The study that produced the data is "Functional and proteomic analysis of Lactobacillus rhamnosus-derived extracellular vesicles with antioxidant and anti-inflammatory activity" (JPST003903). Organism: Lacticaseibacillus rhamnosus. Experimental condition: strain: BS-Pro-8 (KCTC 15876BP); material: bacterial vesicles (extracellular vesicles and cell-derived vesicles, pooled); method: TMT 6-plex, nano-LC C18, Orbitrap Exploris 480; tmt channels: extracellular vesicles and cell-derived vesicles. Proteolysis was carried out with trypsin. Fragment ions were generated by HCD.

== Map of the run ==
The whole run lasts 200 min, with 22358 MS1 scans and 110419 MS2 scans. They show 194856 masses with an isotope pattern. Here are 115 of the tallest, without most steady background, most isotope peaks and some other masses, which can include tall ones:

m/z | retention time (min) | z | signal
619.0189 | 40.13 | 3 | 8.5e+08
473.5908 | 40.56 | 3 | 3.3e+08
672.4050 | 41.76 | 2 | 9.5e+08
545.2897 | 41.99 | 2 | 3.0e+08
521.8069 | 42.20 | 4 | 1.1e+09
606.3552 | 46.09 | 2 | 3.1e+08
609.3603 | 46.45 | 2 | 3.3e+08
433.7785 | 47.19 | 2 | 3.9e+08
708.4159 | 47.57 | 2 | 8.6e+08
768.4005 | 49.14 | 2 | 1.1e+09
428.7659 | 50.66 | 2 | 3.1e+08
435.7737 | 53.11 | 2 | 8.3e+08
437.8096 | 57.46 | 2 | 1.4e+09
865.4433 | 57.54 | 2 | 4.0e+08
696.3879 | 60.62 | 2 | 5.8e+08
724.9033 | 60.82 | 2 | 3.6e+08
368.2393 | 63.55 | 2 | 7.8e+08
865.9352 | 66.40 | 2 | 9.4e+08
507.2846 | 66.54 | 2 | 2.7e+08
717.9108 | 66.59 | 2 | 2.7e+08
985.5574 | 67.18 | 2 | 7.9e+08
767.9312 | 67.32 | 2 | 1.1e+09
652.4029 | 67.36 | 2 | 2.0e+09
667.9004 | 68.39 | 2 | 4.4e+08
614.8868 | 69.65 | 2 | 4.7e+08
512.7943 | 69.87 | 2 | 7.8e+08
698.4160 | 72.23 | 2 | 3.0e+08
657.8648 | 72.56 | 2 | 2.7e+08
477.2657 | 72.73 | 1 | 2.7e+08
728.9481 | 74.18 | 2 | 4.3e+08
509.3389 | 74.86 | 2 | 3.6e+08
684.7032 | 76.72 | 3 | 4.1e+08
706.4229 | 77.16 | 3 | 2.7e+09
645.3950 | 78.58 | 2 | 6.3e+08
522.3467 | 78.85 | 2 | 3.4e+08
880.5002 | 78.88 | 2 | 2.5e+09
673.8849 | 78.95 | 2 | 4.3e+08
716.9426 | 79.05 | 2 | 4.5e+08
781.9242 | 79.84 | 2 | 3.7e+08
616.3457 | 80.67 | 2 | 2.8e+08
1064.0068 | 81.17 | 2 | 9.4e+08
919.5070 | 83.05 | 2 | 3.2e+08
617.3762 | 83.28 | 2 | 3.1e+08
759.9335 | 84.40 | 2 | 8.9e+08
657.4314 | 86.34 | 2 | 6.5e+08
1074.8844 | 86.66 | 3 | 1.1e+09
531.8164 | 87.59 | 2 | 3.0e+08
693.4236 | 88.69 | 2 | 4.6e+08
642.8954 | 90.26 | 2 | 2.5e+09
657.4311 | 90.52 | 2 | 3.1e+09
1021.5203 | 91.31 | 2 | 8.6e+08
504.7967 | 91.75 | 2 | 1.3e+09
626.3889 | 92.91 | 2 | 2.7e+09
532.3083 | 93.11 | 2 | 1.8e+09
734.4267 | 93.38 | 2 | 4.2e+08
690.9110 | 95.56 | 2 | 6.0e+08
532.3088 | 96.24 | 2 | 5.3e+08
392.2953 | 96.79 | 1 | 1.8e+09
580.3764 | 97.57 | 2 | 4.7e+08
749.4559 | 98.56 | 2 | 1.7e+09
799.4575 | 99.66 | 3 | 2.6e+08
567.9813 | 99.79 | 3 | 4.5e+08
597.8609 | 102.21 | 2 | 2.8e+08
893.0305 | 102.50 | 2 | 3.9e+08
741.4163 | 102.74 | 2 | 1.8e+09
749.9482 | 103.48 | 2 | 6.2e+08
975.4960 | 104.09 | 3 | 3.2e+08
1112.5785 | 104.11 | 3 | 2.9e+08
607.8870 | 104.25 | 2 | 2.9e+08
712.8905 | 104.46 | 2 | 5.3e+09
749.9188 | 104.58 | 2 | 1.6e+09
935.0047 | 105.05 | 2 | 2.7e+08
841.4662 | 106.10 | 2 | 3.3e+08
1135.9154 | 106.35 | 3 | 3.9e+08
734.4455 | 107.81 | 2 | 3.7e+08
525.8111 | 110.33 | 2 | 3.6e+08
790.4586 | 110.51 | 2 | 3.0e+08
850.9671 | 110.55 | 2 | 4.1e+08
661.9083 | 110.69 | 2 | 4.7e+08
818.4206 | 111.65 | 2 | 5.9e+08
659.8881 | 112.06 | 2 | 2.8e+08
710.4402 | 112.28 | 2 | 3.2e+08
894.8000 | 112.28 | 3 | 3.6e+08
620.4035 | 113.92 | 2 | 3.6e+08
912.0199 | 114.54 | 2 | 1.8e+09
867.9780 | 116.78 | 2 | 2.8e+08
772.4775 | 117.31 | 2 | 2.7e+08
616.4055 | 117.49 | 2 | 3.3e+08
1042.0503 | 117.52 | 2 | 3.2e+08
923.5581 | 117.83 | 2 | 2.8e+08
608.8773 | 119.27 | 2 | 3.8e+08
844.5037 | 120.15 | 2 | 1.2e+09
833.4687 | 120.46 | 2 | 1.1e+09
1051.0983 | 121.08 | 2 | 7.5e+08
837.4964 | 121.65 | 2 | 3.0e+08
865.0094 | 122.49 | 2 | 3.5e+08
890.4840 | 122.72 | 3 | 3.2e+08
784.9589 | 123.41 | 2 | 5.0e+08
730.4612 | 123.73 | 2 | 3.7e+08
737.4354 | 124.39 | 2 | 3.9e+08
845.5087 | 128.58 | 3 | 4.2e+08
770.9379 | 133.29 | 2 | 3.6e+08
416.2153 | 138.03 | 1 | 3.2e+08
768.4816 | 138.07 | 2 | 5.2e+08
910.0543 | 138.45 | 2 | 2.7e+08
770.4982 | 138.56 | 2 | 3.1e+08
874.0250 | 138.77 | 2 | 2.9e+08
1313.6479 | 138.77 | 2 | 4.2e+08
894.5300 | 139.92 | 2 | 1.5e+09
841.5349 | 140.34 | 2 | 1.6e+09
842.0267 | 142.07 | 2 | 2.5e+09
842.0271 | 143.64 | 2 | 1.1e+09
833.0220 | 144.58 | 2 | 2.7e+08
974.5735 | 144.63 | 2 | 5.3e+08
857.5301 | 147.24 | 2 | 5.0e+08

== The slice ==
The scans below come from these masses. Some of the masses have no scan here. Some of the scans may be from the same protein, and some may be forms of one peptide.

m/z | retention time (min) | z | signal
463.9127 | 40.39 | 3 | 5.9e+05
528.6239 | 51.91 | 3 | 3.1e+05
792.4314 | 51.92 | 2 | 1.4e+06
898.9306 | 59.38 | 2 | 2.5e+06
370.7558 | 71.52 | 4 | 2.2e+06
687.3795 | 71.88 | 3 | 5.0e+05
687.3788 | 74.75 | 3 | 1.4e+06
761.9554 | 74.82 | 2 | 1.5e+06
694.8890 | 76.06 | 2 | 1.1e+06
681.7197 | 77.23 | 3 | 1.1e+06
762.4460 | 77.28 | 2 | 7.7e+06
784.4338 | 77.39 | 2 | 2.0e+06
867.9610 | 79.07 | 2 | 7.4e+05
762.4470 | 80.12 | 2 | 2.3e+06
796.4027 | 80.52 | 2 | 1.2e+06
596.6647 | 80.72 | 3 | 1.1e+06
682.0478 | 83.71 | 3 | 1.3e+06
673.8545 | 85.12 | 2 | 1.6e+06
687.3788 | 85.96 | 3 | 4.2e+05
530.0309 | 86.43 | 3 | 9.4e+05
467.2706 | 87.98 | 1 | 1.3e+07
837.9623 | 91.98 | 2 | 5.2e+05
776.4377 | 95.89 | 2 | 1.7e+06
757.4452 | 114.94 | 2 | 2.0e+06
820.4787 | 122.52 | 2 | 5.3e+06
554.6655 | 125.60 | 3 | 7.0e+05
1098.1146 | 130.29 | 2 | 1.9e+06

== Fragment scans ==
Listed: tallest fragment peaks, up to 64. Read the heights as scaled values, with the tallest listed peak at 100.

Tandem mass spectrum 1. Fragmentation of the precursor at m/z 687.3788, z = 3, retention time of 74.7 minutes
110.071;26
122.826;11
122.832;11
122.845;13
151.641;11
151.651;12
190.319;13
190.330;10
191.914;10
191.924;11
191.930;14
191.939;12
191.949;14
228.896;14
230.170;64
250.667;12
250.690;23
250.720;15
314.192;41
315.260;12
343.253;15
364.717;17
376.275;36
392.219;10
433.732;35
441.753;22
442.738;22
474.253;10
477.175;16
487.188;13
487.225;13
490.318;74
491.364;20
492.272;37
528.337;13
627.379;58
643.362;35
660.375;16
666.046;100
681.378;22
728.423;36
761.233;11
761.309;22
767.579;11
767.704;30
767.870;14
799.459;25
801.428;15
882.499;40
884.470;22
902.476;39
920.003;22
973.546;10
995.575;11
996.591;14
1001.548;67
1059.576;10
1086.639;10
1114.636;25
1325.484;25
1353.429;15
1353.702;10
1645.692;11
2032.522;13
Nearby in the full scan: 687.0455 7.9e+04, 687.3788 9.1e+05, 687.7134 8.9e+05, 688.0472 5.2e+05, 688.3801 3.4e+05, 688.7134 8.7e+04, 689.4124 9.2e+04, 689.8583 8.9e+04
Matches:
1. [+229.1629]-INAN[+0.9840]GTTVIM[+15.9949]ATHNK[+229.1629]	0.99
Peaks accounted for:
* 110.07 = H immonium
* 230.17 = intact tag
* 314.19 = y3(2+)
* 315.26 = a1
* 343.25 = b1
* 364.72 = y4(2+)
* 376.28 = y1
* 490.32 = y2
* 528.34 = b3
* 627.38 = y3
* 643.36 = b4
* 666.05 = precursor-CH4SO(3+)
* 681.38 = precursor-H2O(3+)
* 728.42 = y4
* 799.46 = y5
* 801.43 = b6
* 882.50 = y6-CH4SO
* 884.47 = b7-H2O
* 902.48 = b7
* 973.55 = a8
* 1001.55 = b8
* 1059.58 = y7
* 1086.64 = a9
* 1114.64 = b9

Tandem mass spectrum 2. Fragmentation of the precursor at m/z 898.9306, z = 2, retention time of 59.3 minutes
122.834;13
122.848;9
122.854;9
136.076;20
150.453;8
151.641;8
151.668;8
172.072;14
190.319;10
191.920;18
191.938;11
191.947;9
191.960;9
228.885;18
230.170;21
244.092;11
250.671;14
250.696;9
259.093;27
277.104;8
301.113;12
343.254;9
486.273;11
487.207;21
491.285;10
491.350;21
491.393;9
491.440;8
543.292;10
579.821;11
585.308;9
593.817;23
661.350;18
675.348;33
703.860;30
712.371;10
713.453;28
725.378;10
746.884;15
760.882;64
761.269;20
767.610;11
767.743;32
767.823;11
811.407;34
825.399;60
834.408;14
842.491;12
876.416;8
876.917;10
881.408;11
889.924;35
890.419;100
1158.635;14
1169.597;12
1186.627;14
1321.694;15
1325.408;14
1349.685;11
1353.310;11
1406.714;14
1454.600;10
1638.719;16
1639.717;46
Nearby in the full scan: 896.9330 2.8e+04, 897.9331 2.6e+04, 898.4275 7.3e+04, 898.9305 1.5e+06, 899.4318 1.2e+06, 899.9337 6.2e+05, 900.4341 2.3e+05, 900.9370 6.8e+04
Matches:
1. [+229.1629]-LVRDEEGGTYGNEE	0.99
Peaks accounted for:
* 136.08 = Y immonium
* 172.07 = internal GN
* 230.17 = intact tag
* 244.09 = internal NE
* 259.09 = y2-H2O
* 277.10 = y2
* 301.11 = internal GNE
* 343.25 = b1
* 543.29 = b8(2+)
* 585.31 = b9-NH3(2+)
* 593.82 = b9(2+)
* 675.35 = b10(2+)
* 703.86 = b11(2+)
* 713.45 = b4
* 760.88 = b12(2+)
* 825.40 = b13(2+)
* 842.49 = b5
* 889.92 = precursor-H2O(2+)
* 890.42 = precursor-NH3(2+)
* 1158.64 = a9
* 1169.60 = b9-NH3
* 1186.63 = b9
* 1321.69 = a10
* 1349.69 = b10
* 1406.71 = b11
* 1454.60 = y13

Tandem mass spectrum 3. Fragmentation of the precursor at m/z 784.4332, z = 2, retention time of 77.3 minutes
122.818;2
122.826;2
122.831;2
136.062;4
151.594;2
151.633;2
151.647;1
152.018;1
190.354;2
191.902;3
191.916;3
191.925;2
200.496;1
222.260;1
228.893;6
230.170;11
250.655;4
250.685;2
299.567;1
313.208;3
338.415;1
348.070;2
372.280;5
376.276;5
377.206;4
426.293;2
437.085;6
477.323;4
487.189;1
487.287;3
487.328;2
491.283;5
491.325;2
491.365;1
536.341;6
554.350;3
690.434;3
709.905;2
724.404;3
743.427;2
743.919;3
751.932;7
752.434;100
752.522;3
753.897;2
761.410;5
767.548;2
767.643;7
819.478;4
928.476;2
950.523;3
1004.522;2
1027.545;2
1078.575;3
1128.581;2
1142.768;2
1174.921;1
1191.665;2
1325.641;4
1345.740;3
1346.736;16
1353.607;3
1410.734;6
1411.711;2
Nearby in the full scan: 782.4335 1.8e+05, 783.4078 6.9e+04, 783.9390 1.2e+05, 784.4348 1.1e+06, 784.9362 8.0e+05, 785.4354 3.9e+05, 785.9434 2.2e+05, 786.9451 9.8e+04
Matches:
1. [+229.1629]-M[+15.9949]IQMENVTK[+229.1629]	0.90
Peaks accounted for:
* 230.17 = intact tag
* 376.28 = y1
* 377.21 = b1
* 426.29 = b2-CH4SO
* 477.32 = y2
* 554.35 = b3-CH4SO
* 690.43 = y4
* 752.43 = precursor-CH4SO(2+)
* 819.48 = y5
* 928.48 = b6-CH4SO
* 950.52 = y6
* 1027.55 = b7-CH4SO
* 1078.58 = y7
* 1191.67 = y8

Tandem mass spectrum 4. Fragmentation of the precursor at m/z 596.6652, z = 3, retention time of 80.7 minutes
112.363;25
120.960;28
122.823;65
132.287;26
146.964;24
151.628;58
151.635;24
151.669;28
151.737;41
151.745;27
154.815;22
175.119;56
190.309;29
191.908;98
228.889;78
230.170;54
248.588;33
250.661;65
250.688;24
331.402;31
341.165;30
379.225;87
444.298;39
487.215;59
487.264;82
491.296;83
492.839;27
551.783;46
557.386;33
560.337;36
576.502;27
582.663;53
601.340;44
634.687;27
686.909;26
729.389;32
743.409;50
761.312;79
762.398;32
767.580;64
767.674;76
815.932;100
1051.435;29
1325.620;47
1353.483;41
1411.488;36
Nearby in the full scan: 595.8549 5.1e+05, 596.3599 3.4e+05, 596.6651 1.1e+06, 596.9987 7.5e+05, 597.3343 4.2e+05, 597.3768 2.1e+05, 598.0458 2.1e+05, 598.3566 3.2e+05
Matches:
1. [+229.1629]-TLLEETDRLNAAGR	0.99
Peaks accounted for:
* 175.12 = y1
* 230.17 = intact tag
* 379.23 = y7(2+)
* 444.30 = b2
* 487.26 = y9(2+)
* 551.78 = y10(2+)
* 557.39 = b3
* 601.34 = y6
* 729.39 = y13(2+)
* 743.41 = b11(2+)

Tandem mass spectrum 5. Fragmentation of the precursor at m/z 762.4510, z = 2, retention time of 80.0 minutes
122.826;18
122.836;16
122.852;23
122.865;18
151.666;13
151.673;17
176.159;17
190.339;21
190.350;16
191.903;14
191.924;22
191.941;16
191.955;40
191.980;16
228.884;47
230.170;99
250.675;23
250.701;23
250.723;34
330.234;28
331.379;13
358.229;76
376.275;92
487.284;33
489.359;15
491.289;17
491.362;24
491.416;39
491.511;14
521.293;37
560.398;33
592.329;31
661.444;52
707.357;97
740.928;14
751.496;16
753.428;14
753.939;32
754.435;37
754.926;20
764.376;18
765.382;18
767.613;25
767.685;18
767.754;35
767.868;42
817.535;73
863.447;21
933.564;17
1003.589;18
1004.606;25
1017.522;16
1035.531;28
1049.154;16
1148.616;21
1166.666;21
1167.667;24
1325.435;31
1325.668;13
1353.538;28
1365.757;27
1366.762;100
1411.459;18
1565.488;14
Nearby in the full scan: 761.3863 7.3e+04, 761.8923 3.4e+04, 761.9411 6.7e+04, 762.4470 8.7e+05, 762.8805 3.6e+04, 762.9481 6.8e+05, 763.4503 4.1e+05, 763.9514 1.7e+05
Matches:
1. [+229.1629]-QYAN[+0.9840]GVTAIK[+229.1629]	0.99
Peaks accounted for:
* 230.17 = intact tag
* 330.23 = a1
* 358.23 = b1
* 376.28 = y1
* 489.36 = y2
* 521.29 = b2
* 560.40 = y3
* 592.33 = b3
* 661.44 = y4
* 707.36 = b4
* 753.94 = precursor-NH3(2+)
* 754.44 = precursor-NH3(2+)+i
* 764.38 = b5
* 817.54 = y6
* 863.45 = b6
* 1017.52 = b8-H2O
* 1035.53 = b8
* 1148.62 = b9
* 1166.67 = y9
* 1167.67 = y9+i

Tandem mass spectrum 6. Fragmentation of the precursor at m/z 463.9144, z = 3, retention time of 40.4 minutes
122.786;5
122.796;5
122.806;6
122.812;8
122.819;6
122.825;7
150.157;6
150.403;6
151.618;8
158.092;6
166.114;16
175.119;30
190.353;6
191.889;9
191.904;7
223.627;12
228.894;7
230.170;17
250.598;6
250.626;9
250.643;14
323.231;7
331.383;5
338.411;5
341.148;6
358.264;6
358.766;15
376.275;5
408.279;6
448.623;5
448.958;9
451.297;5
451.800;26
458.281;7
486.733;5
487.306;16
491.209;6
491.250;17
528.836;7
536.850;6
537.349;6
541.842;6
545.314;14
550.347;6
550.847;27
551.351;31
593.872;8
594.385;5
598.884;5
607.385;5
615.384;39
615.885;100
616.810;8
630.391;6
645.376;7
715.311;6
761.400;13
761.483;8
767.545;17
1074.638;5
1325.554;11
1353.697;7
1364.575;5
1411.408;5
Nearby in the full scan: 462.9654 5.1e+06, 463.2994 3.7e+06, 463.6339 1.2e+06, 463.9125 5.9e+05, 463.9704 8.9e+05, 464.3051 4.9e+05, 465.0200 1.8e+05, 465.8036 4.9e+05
Matches:
1. [+229.1629]-DISINGDDRR	0.75
Peaks accounted for:
* 158.09 = y1-NH3
* 166.11 = y2(2+)
* 175.12 = y1
* 223.63 = y3(2+)
* 230.17 = intact tag
* 458.28 = b2
* 545.31 = b3
* 715.31 = y6-NH3

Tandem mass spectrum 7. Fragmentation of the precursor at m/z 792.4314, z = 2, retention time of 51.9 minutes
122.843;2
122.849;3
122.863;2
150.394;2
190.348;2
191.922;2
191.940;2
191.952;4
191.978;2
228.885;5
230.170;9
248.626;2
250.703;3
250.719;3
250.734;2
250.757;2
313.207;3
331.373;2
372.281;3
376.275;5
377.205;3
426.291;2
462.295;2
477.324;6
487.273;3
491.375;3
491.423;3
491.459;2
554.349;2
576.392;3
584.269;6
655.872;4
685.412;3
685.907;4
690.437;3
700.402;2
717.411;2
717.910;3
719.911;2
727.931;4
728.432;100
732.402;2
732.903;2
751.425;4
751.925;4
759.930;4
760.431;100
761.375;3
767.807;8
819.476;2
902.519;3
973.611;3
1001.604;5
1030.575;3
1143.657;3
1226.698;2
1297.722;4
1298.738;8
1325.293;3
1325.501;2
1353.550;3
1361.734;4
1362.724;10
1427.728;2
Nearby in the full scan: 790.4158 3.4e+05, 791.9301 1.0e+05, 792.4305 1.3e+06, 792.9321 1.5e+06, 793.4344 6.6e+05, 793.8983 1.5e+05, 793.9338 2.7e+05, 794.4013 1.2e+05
Against scan 3, this peptide measures about 16.00 Da heavier. The peaks in common include that scan's b1, y1, y2, y4 and y5.
Matches:
1. [+229.1629]-M[+15.9949]IQM[+15.9949]ENVTK[+229.1629]	0.90
Peaks accounted for:
* 230.17 = intact tag
* 376.28 = y1
* 377.21 = b1
* 426.29 = b2-CH4SO
* 462.30 = a2
* 477.32 = y2
* 554.35 = b3-CH4SO
* 576.39 = y3
* 690.44 = y4
* 760.43 = precursor-CH4SO(2+)
* 819.48 = y5
* 902.52 = y6-CH4SO
* 1030.58 = y7-CH4SO
* 1143.66 = y8-CH4SO

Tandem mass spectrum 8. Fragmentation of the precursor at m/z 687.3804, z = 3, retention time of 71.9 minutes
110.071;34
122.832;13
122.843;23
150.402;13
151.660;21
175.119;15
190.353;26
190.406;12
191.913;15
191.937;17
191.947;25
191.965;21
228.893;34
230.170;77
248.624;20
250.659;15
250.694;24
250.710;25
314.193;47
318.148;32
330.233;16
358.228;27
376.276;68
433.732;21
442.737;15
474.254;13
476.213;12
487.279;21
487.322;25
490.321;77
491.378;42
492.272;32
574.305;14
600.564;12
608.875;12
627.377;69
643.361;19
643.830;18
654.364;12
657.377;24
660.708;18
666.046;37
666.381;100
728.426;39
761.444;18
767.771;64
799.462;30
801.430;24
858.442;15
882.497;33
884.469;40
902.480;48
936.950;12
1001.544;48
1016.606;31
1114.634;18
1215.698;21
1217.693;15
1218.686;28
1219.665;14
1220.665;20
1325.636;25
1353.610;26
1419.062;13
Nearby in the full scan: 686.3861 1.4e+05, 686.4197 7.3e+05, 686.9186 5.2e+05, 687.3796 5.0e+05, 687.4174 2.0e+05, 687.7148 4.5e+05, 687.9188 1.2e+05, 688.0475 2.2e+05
The same precursor as scan 1, but 3 min earlier. The peaks in common include that scan's b8, b9, y1, y2, y3, y3(2+), y4 and y5.
Matches:
1. [+229.1629]-INAN[+0.9840]GTTVIM[+15.9949]ATHNK[+229.1629]	0.90
2. [+229.1629]-IN[+0.9840]ANGTTVIM[+15.9949]ATHNK[+229.1629]	0.10
Too few site-determining ions to place the modification firmly.
Peaks accounted for (top candidate):
* 110.07 = H immonium
* 230.17 = intact tag
* 314.19 = y3(2+)
* 376.28 = y1
* 490.32 = y2
* 627.38 = y3
* 643.36 = b4
* 666.05 = precursor-CH4SO(3+)
* 728.43 = y4
* 799.46 = y5
* 801.43 = b6
* 882.50 = y6-CH4SO
* 884.47 = b7-H2O
* 902.48 = b7
* 1001.54 = b8
* 1114.63 = b9

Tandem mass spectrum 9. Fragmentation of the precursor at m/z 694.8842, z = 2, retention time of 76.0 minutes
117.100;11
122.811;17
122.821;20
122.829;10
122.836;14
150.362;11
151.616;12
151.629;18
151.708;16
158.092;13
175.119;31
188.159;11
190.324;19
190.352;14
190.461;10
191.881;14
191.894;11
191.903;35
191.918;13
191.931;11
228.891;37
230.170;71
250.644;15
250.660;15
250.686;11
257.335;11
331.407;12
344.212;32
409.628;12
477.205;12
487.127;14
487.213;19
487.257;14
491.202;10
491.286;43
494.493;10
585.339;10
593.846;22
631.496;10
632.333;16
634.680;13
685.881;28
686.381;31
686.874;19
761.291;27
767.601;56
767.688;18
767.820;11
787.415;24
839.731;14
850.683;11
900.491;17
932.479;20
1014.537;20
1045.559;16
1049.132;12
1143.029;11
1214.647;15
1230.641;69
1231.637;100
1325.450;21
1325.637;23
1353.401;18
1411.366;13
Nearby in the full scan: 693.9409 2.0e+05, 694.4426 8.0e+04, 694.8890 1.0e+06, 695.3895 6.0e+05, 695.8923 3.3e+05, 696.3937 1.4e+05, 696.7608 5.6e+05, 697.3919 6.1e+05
Matches:
1. [+229.1629]-NLSENLNISR	0.70
Peaks accounted for:
* 158.09 = y1-NH3
* 175.12 = y1
* 230.17 = intact tag
* 344.21 = b1
* 585.34 = y5-NH3
* 685.88 = precursor-H2O(2+)
* 686.38 = precursor-NH3(2+)
* 787.42 = b5
* 900.49 = b6
* 932.48 = y8
* 1014.54 = b7
* 1045.56 = y9
* 1214.65 = b9

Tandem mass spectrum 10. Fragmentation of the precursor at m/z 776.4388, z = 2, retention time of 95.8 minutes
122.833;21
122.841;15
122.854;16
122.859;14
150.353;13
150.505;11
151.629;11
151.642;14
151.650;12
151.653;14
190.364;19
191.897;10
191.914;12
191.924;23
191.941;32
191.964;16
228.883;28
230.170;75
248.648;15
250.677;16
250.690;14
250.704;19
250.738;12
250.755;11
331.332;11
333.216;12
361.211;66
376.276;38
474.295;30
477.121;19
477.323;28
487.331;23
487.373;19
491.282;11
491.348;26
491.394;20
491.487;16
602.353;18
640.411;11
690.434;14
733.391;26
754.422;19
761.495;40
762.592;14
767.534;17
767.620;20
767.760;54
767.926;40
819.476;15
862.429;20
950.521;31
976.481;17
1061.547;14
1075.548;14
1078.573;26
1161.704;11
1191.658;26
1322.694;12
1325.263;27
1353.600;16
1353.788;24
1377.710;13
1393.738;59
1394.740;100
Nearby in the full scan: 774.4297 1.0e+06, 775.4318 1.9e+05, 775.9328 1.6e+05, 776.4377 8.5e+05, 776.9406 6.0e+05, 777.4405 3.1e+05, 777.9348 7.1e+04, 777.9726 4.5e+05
Compared with scan 3, this peptide measures about 15.99 Da lighter. Recurring here: that scan's y1, y2, y4, y5, y6, y7 and y8. Moved by the same mass: scan 3's b1 to 361.21.
Matches:
1. [+229.1629]-MIQMENVTK[+229.1629]	0.99
Peaks accounted for:
* 230.17 = intact tag
* 333.22 = a1
* 361.21 = b1
* 376.28 = y1
* 474.30 = b2
* 477.32 = y2
* 602.35 = b3
* 690.43 = y4
* 733.39 = b4
* 767.93 = precursor-NH3(2+)
* 819.48 = y5
* 862.43 = b5
* 950.52 = y6
* 976.48 = b6
* 1061.55 = y7-NH3
* 1075.55 = b7
* 1078.57 = y7
* 1191.66 = y8

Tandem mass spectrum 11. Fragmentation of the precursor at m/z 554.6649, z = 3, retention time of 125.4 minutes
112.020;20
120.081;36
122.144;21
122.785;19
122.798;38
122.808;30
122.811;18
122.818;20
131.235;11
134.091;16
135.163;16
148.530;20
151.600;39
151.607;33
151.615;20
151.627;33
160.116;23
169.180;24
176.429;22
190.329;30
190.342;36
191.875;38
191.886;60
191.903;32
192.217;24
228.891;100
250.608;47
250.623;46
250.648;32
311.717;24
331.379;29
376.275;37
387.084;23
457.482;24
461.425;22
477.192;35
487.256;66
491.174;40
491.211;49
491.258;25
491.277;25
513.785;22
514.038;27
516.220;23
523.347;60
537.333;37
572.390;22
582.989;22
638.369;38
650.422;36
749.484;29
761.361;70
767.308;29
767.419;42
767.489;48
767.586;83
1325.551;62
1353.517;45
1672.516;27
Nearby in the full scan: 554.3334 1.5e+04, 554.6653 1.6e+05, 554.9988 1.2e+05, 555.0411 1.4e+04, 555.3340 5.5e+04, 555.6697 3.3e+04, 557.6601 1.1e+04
Matches:
1. [+229.1629]-HIGIVFQDFK[+229.1629]	0.90
Peaks accounted for:
* 120.08 = F immonium
* 376.28 = y1
* 523.35 = y2
* 537.33 = b3
* 638.37 = y3
* 650.42 = b4
* 749.48 = b5

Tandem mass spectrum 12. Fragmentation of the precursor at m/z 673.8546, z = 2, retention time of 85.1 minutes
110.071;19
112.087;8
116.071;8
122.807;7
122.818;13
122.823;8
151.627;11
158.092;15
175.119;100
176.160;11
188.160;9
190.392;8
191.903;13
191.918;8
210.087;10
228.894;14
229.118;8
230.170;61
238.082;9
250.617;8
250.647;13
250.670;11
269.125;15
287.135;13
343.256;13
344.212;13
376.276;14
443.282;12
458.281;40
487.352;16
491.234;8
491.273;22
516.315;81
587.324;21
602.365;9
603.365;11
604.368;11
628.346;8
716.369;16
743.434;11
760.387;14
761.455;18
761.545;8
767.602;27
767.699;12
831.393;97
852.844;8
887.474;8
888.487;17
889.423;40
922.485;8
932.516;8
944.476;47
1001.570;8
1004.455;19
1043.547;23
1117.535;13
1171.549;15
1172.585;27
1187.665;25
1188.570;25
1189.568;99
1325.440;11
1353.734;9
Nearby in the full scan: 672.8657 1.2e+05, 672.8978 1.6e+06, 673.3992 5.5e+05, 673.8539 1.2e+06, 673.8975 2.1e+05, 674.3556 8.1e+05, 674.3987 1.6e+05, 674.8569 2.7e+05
Matches:
1. [+229.1629]-LDEEDLVER	0.99
Peaks accounted for:
* 112.09 = R-NH3 immonium
* 158.09 = y1-NH3
* 175.12 = y1
* 229.12 = internal DL
* 230.17 = intact tag
* 287.14 = y2-NH3
* 343.26 = b1
* 458.28 = b2
* 516.32 = y4
* 587.32 = b3
* 716.37 = b4
* 760.39 = y6
* 831.39 = b5
* 889.42 = y7
* 944.48 = b6
* 1004.46 = y8
* 1043.55 = b7
* 1172.59 = b8

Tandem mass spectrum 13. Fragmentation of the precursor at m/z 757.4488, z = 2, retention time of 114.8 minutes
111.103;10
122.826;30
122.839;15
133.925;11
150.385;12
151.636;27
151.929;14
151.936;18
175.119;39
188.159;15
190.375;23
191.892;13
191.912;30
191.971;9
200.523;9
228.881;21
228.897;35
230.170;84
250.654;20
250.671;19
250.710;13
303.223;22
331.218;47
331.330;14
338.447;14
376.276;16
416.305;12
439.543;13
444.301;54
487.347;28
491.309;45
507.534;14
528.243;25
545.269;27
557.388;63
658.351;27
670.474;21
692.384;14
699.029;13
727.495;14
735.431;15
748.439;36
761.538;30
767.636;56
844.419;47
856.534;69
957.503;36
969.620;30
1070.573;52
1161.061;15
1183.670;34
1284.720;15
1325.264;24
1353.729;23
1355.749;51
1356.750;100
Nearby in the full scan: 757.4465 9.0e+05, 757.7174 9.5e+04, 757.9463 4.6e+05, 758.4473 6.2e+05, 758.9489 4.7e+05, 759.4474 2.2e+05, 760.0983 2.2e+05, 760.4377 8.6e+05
Matches:
1. [+229.1629]-TILLGEIPSGER	0.90
Peaks accounted for:
* 175.12 = y1
* 230.17 = intact tag
* 303.22 = a1
* 331.22 = b1
* 416.31 = a2
* 444.30 = b2
* 528.24 = y5-NH3
* 545.27 = y5
* 557.39 = b3
* 658.35 = y6
* 670.47 = b4
* 727.50 = b5
* 748.44 = precursor-H2O(2+)
* 844.42 = y8
* 856.53 = b6
* 957.50 = y9
* 969.62 = b7
* 1070.57 = y10
* 1183.67 = y11

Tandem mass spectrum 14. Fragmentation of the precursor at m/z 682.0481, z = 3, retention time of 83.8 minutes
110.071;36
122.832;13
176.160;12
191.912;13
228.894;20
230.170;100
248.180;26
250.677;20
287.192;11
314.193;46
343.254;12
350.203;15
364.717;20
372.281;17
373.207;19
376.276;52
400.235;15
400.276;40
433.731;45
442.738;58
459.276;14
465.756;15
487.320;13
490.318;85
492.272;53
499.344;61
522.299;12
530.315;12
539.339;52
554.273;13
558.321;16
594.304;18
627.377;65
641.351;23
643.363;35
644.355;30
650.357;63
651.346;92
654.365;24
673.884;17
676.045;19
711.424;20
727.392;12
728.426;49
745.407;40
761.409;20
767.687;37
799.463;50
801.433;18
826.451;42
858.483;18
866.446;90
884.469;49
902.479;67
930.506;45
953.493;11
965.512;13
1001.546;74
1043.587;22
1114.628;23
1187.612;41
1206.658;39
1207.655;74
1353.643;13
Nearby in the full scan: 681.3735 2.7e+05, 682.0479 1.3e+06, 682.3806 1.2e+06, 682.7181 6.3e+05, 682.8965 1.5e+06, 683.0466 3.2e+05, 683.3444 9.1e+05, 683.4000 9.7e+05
Compared with scan 1, this peptide measures about 15.99 Da lighter. Shared peaks include scan 1's b9, y1, y2, y3, y3(2+), y4, y4(2+) and y5. Moved by the same mass: that scan's y7 to 1043.59.
Matches:
1. [+229.1629]-INAN[+0.9840]GTTVIMATHNK[+229.1629]	0.90
2. [+229.1629]-IN[+0.9840]ANGTTVIMATHNK[+229.1629]	0.10
Too few site-determining ions to place the modification firmly.
Peaks accounted for (top candidate):
* 110.07 = H immonium
* 230.17 = intact tag
* 314.19 = y3(2+)
* 343.25 = b1
* 364.72 = y4(2+)
* 376.28 = y1
* 400.24 = y5(2+)
* 465.76 = y6(2+)
* 490.32 = y2
* 522.30 = y7(2+)
* 627.38 = y3
* 643.36 = b4
* 676.05 = precursor-H2O(3+)
* 728.43 = y4
* 799.46 = y5
* 801.43 = b6
* 884.47 = b7-H2O
* 902.48 = b7
* 930.51 = y6
* 1001.55 = b8
* 1043.59 = y7
* 1114.63 = b9

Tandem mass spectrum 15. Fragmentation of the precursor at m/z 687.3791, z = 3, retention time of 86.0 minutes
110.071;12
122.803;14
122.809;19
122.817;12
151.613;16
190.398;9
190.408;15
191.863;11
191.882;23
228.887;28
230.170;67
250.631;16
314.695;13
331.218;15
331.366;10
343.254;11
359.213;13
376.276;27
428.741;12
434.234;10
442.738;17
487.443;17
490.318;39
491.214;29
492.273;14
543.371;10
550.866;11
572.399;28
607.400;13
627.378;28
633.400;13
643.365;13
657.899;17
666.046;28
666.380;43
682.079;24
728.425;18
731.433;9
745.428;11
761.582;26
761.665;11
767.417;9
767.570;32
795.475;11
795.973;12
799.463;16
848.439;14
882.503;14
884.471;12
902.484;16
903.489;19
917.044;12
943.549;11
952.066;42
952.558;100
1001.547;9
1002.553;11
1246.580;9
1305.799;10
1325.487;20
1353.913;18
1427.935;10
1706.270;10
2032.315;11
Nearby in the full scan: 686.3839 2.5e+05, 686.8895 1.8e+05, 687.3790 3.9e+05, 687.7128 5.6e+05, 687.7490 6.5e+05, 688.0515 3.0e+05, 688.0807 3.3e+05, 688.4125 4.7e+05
The same precursor as scan 1, but 11 min later. The peaks in common include scan 1's b4, b7, b8, y1, y2, y3, y4 and y5.
Matches:
1. [+229.1629]-INAN[+0.9840]GTTVIM[+15.9949]ATHNK[+229.1629]	0.90
2. [+229.1629]-IN[+0.9840]ANGTTVIM[+15.9949]ATHNK[+229.1629]	0.05
Too few site-determining ions to place the modification firmly.
Peaks accounted for (top candidate):
* 110.07 = H immonium
* 230.17 = intact tag
* 343.25 = b1
* 376.28 = y1
* 490.32 = y2
* 627.38 = y3
* 643.37 = b4
* 666.05 = precursor-CH4SO(3+)
* 666.38 = precursor-CH4SO(3+)+i
* 728.43 = y4
* 799.46 = y5
* 882.50 = y6-CH4SO
* 884.47 = b7-H2O
* 902.48 = b7
* 1001.55 = b8
* 1002.55 = b8+i

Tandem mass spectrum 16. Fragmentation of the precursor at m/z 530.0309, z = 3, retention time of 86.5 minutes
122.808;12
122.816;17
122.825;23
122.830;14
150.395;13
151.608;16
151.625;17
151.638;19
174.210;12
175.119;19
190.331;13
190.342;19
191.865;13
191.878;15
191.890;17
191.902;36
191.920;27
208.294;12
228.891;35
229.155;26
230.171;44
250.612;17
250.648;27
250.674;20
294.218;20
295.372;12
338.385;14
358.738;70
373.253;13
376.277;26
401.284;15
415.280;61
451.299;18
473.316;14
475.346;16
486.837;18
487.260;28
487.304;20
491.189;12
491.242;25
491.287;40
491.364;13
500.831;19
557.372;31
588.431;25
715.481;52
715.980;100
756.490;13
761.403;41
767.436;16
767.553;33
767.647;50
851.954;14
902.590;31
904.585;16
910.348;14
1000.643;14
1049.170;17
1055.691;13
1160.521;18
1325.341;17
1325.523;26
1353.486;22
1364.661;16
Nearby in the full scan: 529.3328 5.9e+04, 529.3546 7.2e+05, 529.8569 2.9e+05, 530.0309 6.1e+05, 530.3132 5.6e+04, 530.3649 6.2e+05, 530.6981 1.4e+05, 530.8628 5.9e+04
Matches:
1. [+229.1629]-K[+229.1629]TGVGVLVK[+229.1629]	0.90
Peaks accounted for:
* 230.17 = intact tag
* 294.22 = b1(2+)
* 373.25 = b3(2+)
* 376.28 = y1
* 451.30 = b5(2+)
* 475.35 = y2
* 500.83 = b6(2+)
* 557.37 = b7(2+)
* 588.43 = y3

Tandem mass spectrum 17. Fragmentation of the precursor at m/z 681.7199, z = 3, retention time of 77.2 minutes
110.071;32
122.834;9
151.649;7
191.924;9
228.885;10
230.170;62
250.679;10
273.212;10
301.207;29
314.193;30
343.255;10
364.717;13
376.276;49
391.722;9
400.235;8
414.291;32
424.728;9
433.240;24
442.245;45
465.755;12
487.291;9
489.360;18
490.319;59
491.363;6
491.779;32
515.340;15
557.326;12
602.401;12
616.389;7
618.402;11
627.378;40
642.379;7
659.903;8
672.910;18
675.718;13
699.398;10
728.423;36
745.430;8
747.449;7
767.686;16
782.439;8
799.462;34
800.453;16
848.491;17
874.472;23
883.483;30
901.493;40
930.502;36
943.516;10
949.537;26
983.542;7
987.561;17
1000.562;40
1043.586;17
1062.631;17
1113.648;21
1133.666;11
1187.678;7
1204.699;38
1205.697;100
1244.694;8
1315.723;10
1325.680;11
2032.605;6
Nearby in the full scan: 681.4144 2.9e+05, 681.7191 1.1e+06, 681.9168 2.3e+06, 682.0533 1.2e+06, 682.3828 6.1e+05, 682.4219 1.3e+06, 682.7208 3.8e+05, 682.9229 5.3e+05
Compared with scan 14, this peptide measures about 0.98 Da lighter. Shared peaks include scan 14's y3(2+), y4, y4(2+), y5, y5(2+), y6, y6(2+) and y7. Moved by the same mass: that scan's b4 to 642.38, b6 to 800.45, b7 to 901.49, b8 to 1000.56, b9 to 1113.65.
Matches:
1. [+229.1629]-INANGTTVIMATHNK[+229.1629]	0.98
Peaks accounted for:
* 110.07 = H immonium
* 230.17 = intact tag
* 314.19 = y3(2+)
* 343.26 = b1
* 364.72 = y4(2+)
* 376.28 = y1
* 391.72 = y5-NH3(2+)
* 400.24 = y5(2+)
* 465.76 = y6(2+)
* 490.32 = y2
* 627.38 = y3
* 642.38 = b4
* 675.72 = precursor-H2O(3+)
* 699.40 = b5
* 728.42 = y4
* 782.44 = b6-H2O
* 799.46 = y5
* 800.45 = b6
* 883.48 = b7-H2O
* 901.49 = b7
* 930.50 = y6
* 983.54 = b8-NH3
* 1000.56 = b8
* 1043.59 = y7
* 1113.65 = b9
* 1244.69 = b10
* 1315.72 = b11
Likely co-fragmented peptide: [+229.1629]-ALTTEEIK[+229.1629], 2+, precursor 681.92. Ions: b2 414.29, y2 489.36, b3 515.34, b4 616.39, y3 618.40, b5 745.43, y4 747.45, y5 848.49, b6 874.47, y6 949.54, b7 987.56, y7 1062.63

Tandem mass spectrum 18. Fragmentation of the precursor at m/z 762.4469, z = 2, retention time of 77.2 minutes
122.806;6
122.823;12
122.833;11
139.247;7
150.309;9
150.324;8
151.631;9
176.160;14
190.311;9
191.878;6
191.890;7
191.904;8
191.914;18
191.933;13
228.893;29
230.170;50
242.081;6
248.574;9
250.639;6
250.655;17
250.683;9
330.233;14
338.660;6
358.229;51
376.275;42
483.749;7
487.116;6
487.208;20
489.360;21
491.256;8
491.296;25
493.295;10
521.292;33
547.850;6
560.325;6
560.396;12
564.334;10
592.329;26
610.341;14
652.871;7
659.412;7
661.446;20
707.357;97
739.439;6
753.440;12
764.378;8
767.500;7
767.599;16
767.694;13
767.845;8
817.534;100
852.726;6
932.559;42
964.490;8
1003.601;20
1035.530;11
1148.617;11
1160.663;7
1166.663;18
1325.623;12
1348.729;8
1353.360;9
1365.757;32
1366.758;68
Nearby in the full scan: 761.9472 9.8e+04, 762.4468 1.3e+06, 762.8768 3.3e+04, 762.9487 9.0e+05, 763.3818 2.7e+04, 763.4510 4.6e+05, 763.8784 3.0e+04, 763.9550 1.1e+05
The same precursor as scan 5, but 3 min earlier. Shared peaks include that scan's b8, b9, y1, y2, y3, y4, y6 and y9.
Matches:
1. [+229.1629]-QYAN[+0.9840]GVTAIK[+229.1629]	0.99
Peaks accounted for:
* 230.17 = intact tag
* 330.23 = a1
* 358.23 = b1
* 376.28 = y1
* 489.36 = y2
* 493.30 = a2
* 521.29 = b2
* 560.40 = y3
* 564.33 = a3
* 592.33 = b3
* 661.45 = y4
* 707.36 = b4
* 753.44 = precursor-H2O(2+)
* 764.38 = b5
* 817.53 = y6
* 932.56 = y7
* 964.49 = b7
* 1003.60 = y8
* 1035.53 = b8
* 1148.62 = b9
* 1166.66 = y9

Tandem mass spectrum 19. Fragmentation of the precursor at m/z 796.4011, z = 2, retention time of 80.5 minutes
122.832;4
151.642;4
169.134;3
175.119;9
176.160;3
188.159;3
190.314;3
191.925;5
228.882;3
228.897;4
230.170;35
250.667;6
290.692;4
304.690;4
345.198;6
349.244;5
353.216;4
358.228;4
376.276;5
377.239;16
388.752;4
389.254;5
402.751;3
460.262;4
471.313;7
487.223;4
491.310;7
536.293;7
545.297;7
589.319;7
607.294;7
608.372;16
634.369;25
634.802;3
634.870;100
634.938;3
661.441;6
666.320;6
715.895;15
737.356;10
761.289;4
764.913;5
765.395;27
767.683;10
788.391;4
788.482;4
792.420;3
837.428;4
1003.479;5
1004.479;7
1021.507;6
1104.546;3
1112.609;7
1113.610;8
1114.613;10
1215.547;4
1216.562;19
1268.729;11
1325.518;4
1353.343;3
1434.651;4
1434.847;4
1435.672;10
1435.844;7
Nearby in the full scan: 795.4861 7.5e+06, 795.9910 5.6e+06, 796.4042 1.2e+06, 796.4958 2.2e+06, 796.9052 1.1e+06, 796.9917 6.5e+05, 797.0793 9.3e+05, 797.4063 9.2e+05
Matches:
1. [+229.1629]-FPDELSGGEQQR	0.90
Peaks accounted for:
* 175.12 = y1
* 230.17 = intact tag
* 349.24 = a1
* 377.24 = b1
* 589.32 = b3
* 1003.48 = y9
Likely co-fragmented peptide: [+229.1629]-QLHPVDTSLM[+15.9949]GQVAGEAAYR, 3+, precursor 796.75. Ions: b2 471.31, b3 608.37, y6 666.32, y7 737.36, y10 1021.51

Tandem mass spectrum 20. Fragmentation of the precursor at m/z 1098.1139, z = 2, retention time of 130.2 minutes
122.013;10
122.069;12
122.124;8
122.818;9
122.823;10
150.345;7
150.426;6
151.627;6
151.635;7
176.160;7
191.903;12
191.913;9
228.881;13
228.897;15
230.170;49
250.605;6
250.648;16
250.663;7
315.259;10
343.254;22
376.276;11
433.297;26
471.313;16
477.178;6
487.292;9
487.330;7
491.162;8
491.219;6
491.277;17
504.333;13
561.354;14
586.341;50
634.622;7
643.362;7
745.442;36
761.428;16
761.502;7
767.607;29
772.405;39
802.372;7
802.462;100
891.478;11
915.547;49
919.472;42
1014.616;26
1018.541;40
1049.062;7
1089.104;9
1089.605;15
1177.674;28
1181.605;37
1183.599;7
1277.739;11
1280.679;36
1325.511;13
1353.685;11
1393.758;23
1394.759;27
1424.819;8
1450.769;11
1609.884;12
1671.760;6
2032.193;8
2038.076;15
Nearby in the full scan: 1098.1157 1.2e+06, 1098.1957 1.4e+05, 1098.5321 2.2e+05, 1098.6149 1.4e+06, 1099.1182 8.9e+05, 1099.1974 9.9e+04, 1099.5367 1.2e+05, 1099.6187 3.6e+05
Matches:
1. [+229.1629]-IQDGEFVYVIGPSGAGK[+229.1629]	0.99
Peaks accounted for:
* 230.17 = intact tag
* 315.26 = a1
* 343.25 = b1
* 376.28 = y1
* 433.30 = y2
* 471.31 = b2
* 504.33 = y3
* 561.35 = y4
* 586.34 = b3
* 643.36 = b4
* 745.44 = y6
* 772.41 = b5
* 802.46 = y7
* 891.48 = a6
* 915.55 = y8
* 919.47 = b6
* 1014.62 = y9
* 1018.54 = b7
* 1089.10 = precursor-H2O(2+)
* 1089.61 = precursor-NH3(2+)
* 1177.67 = y10
* 1181.61 = b8
* 1280.68 = b9
* 1393.76 = b10
* 1394.76 = b10+i
* 1450.77 = b11
* 1609.88 = y14

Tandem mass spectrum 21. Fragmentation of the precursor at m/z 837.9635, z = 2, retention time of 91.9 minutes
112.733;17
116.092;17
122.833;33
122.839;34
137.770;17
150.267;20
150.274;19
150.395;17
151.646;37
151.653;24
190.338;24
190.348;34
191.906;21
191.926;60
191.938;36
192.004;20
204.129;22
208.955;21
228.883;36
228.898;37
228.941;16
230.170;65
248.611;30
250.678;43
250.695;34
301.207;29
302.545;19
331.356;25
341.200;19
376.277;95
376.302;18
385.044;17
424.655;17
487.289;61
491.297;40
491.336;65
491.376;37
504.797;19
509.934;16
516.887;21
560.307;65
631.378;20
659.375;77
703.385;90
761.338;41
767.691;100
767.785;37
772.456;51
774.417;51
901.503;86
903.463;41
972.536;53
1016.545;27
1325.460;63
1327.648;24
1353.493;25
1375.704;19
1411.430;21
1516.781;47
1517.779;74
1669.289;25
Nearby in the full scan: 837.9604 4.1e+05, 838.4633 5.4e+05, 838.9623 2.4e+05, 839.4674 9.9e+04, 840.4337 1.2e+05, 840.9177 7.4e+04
Matches:
1. [+229.1629]-AMQVIEAPDDK[+229.1629]	0.99
Peaks accounted for:
* 230.17 = intact tag
* 301.21 = b1
* 376.28 = y1
* 491.30 = y2
* 560.31 = b3
* 631.38 = a4
* 659.38 = b4
* 703.39 = y4
* 772.46 = b5
* 774.42 = y5
* 901.50 = b6
* 903.46 = y6
* 972.54 = b7
* 1016.55 = y7

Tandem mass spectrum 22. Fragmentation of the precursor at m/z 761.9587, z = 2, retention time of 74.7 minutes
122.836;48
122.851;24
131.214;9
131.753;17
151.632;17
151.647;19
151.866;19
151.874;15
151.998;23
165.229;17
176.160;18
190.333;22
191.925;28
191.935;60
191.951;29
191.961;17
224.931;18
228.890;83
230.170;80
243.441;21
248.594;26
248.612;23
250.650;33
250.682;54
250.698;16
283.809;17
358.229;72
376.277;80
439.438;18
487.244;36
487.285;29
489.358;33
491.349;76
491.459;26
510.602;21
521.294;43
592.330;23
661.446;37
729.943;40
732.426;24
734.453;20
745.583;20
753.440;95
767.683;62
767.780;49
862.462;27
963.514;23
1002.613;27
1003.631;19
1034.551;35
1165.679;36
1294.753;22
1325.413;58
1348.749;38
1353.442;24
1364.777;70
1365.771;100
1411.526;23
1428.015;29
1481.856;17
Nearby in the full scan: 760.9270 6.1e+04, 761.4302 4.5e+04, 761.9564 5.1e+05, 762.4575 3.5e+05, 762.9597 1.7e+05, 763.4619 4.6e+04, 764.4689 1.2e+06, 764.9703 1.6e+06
Against scan 18, the neutral mass is about 0.98 Da lighter. Recurring here: that scan's b1, b2, b3, y1, y2 and y4. Moved by the same mass: scan 18's b7 to 963.51, b8 to 1034.55, y8 to 1002.61, y9 to 1165.68.
Matches:
1. [+229.1629]-QYANGVTAIK[+229.1629]	0.99
Peaks accounted for:
* 230.17 = intact tag
* 358.23 = b1
* 376.28 = y1
* 489.36 = y2
* 521.29 = b2
* 592.33 = b3
* 661.45 = y4
* 753.44 = precursor-NH3(2+)
* 862.46 = b6
* 963.51 = b7
* 1002.61 = y8
* 1034.55 = b8
* 1165.68 = y9

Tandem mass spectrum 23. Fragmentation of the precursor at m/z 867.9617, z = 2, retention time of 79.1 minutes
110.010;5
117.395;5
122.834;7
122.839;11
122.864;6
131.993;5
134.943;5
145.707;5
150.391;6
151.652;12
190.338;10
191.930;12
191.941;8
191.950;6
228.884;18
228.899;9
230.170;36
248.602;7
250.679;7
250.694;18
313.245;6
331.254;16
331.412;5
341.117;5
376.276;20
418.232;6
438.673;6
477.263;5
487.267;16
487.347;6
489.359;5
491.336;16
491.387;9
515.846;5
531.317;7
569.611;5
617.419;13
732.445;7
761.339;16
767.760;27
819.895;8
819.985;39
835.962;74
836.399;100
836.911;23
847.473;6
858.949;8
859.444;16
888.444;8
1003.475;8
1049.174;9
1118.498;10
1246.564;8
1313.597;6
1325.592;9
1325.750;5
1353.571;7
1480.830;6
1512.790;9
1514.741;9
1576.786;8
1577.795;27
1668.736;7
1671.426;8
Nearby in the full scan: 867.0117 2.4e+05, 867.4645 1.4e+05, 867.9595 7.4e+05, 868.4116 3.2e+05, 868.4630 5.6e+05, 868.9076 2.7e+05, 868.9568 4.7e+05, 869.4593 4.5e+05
Matches:
1. [+229.1629]-GMLNQDDDQIK[+229.1629]	0.90
Peaks accounted for:
* 230.17 = intact tag
* 376.28 = y1
* 418.23 = b2
* 489.36 = y2
* 531.32 = b3
* 617.42 = y3
* 732.45 = y4
* 847.47 = y5
* 858.95 = precursor-H2O(2+)
* 859.44 = precursor-NH3(2+)
* 888.44 = b6
* 1003.48 = b7
* 1118.50 = b8
* 1246.56 = b9

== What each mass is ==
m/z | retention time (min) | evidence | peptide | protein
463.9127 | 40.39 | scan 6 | [+229.1629]-DISINGDDRR (uncertain) | citO, if the peptide is right
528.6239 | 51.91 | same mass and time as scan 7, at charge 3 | [+229.1629]-M[+15.9949]IQM[+15.9949]ENVTK[+229.1629] | ftsE
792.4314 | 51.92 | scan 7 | [+229.1629]-M[+15.9949]IQM[+15.9949]ENVTK[+229.1629] | ftsE
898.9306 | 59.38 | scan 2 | [+229.1629]-LVRDEEGGTYGNEE | ftsE
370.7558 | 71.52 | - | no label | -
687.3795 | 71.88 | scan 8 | [+229.1629]-INAN[+0.9840]GTTVIM[+15.9949]ATHNK[+229.1629] (site uncertain) | ftsE
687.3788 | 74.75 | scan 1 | [+229.1629]-INAN[+0.9840]GTTVIM[+15.9949]ATHNK[+229.1629] | ftsE
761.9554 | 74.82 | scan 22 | [+229.1629]-QYANGVTAIK[+229.1629] | ftsE
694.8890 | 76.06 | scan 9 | [+229.1629]-NLSENLNISR (uncertain) | citO, if the peptide is right
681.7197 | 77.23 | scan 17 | [+229.1629]-INANGTTVIMATHNK[+229.1629] | ftsE
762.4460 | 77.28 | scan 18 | [+229.1629]-QYAN[+0.9840]GVTAIK[+229.1629] | ftsE
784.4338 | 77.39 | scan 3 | [+229.1629]-M[+15.9949]IQMENVTK[+229.1629] | ftsE
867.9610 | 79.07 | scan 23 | [+229.1629]-GMLNQDDDQIK[+229.1629] | citO
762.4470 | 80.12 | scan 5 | [+229.1629]-QYAN[+0.9840]GVTAIK[+229.1629] | ftsE
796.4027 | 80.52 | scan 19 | [+229.1629]-FPDELSGGEQQR | ftsE
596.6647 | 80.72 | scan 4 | [+229.1629]-TLLEETDRLNAAGR | citO
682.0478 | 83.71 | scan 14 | [+229.1629]-INAN[+0.9840]GTTVIMATHNK[+229.1629] (site uncertain) | ftsE
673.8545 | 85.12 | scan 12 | [+229.1629]-LDEEDLVER | citO
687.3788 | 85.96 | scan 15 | [+229.1629]-INAN[+0.9840]GTTVIM[+15.9949]ATHNK[+229.1629] (site uncertain) | ftsE
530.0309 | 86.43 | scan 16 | [+229.1629]-K[+229.1629]TGVGVLVK[+229.1629] | citO
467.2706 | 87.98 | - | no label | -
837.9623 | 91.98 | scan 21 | [+229.1629]-AMQVIEAPDDK[+229.1629] | ftsE
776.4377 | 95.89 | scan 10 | [+229.1629]-MIQMENVTK[+229.1629] | ftsE
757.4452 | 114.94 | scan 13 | [+229.1629]-TILLGEIPSGER | citO
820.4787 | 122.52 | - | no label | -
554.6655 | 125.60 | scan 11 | [+229.1629]-HIGIVFQDFK[+229.1629] | ftsE
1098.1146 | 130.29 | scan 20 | [+229.1629]-IQDGEFVYVIGPSGAGK[+229.1629] | ftsE

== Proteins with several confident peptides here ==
- Scans 1, 2, 3, 5, 7, 8, 10, 11, 14, 15, 17, 18, 19, 20, 21 and 22: 8 peptides of Cell division ATP-binding protein FtsE (ftsE, A0A2A5L6V2). These scans cover residues 1-19, 25-41, 80-89, 103-113, 134-145, 183-197 and 215-228 of its 228 residues.
- Scans 4, 12, 13, 16 and 23: 5 peptides of Transcriptional regulator, GntR family (citO, A0A1L7B4X1). These scans cover residues 31-42, 66-83, 122-135 and 197-207 of its 231 residues. Scans 6 and 9 may belong here too.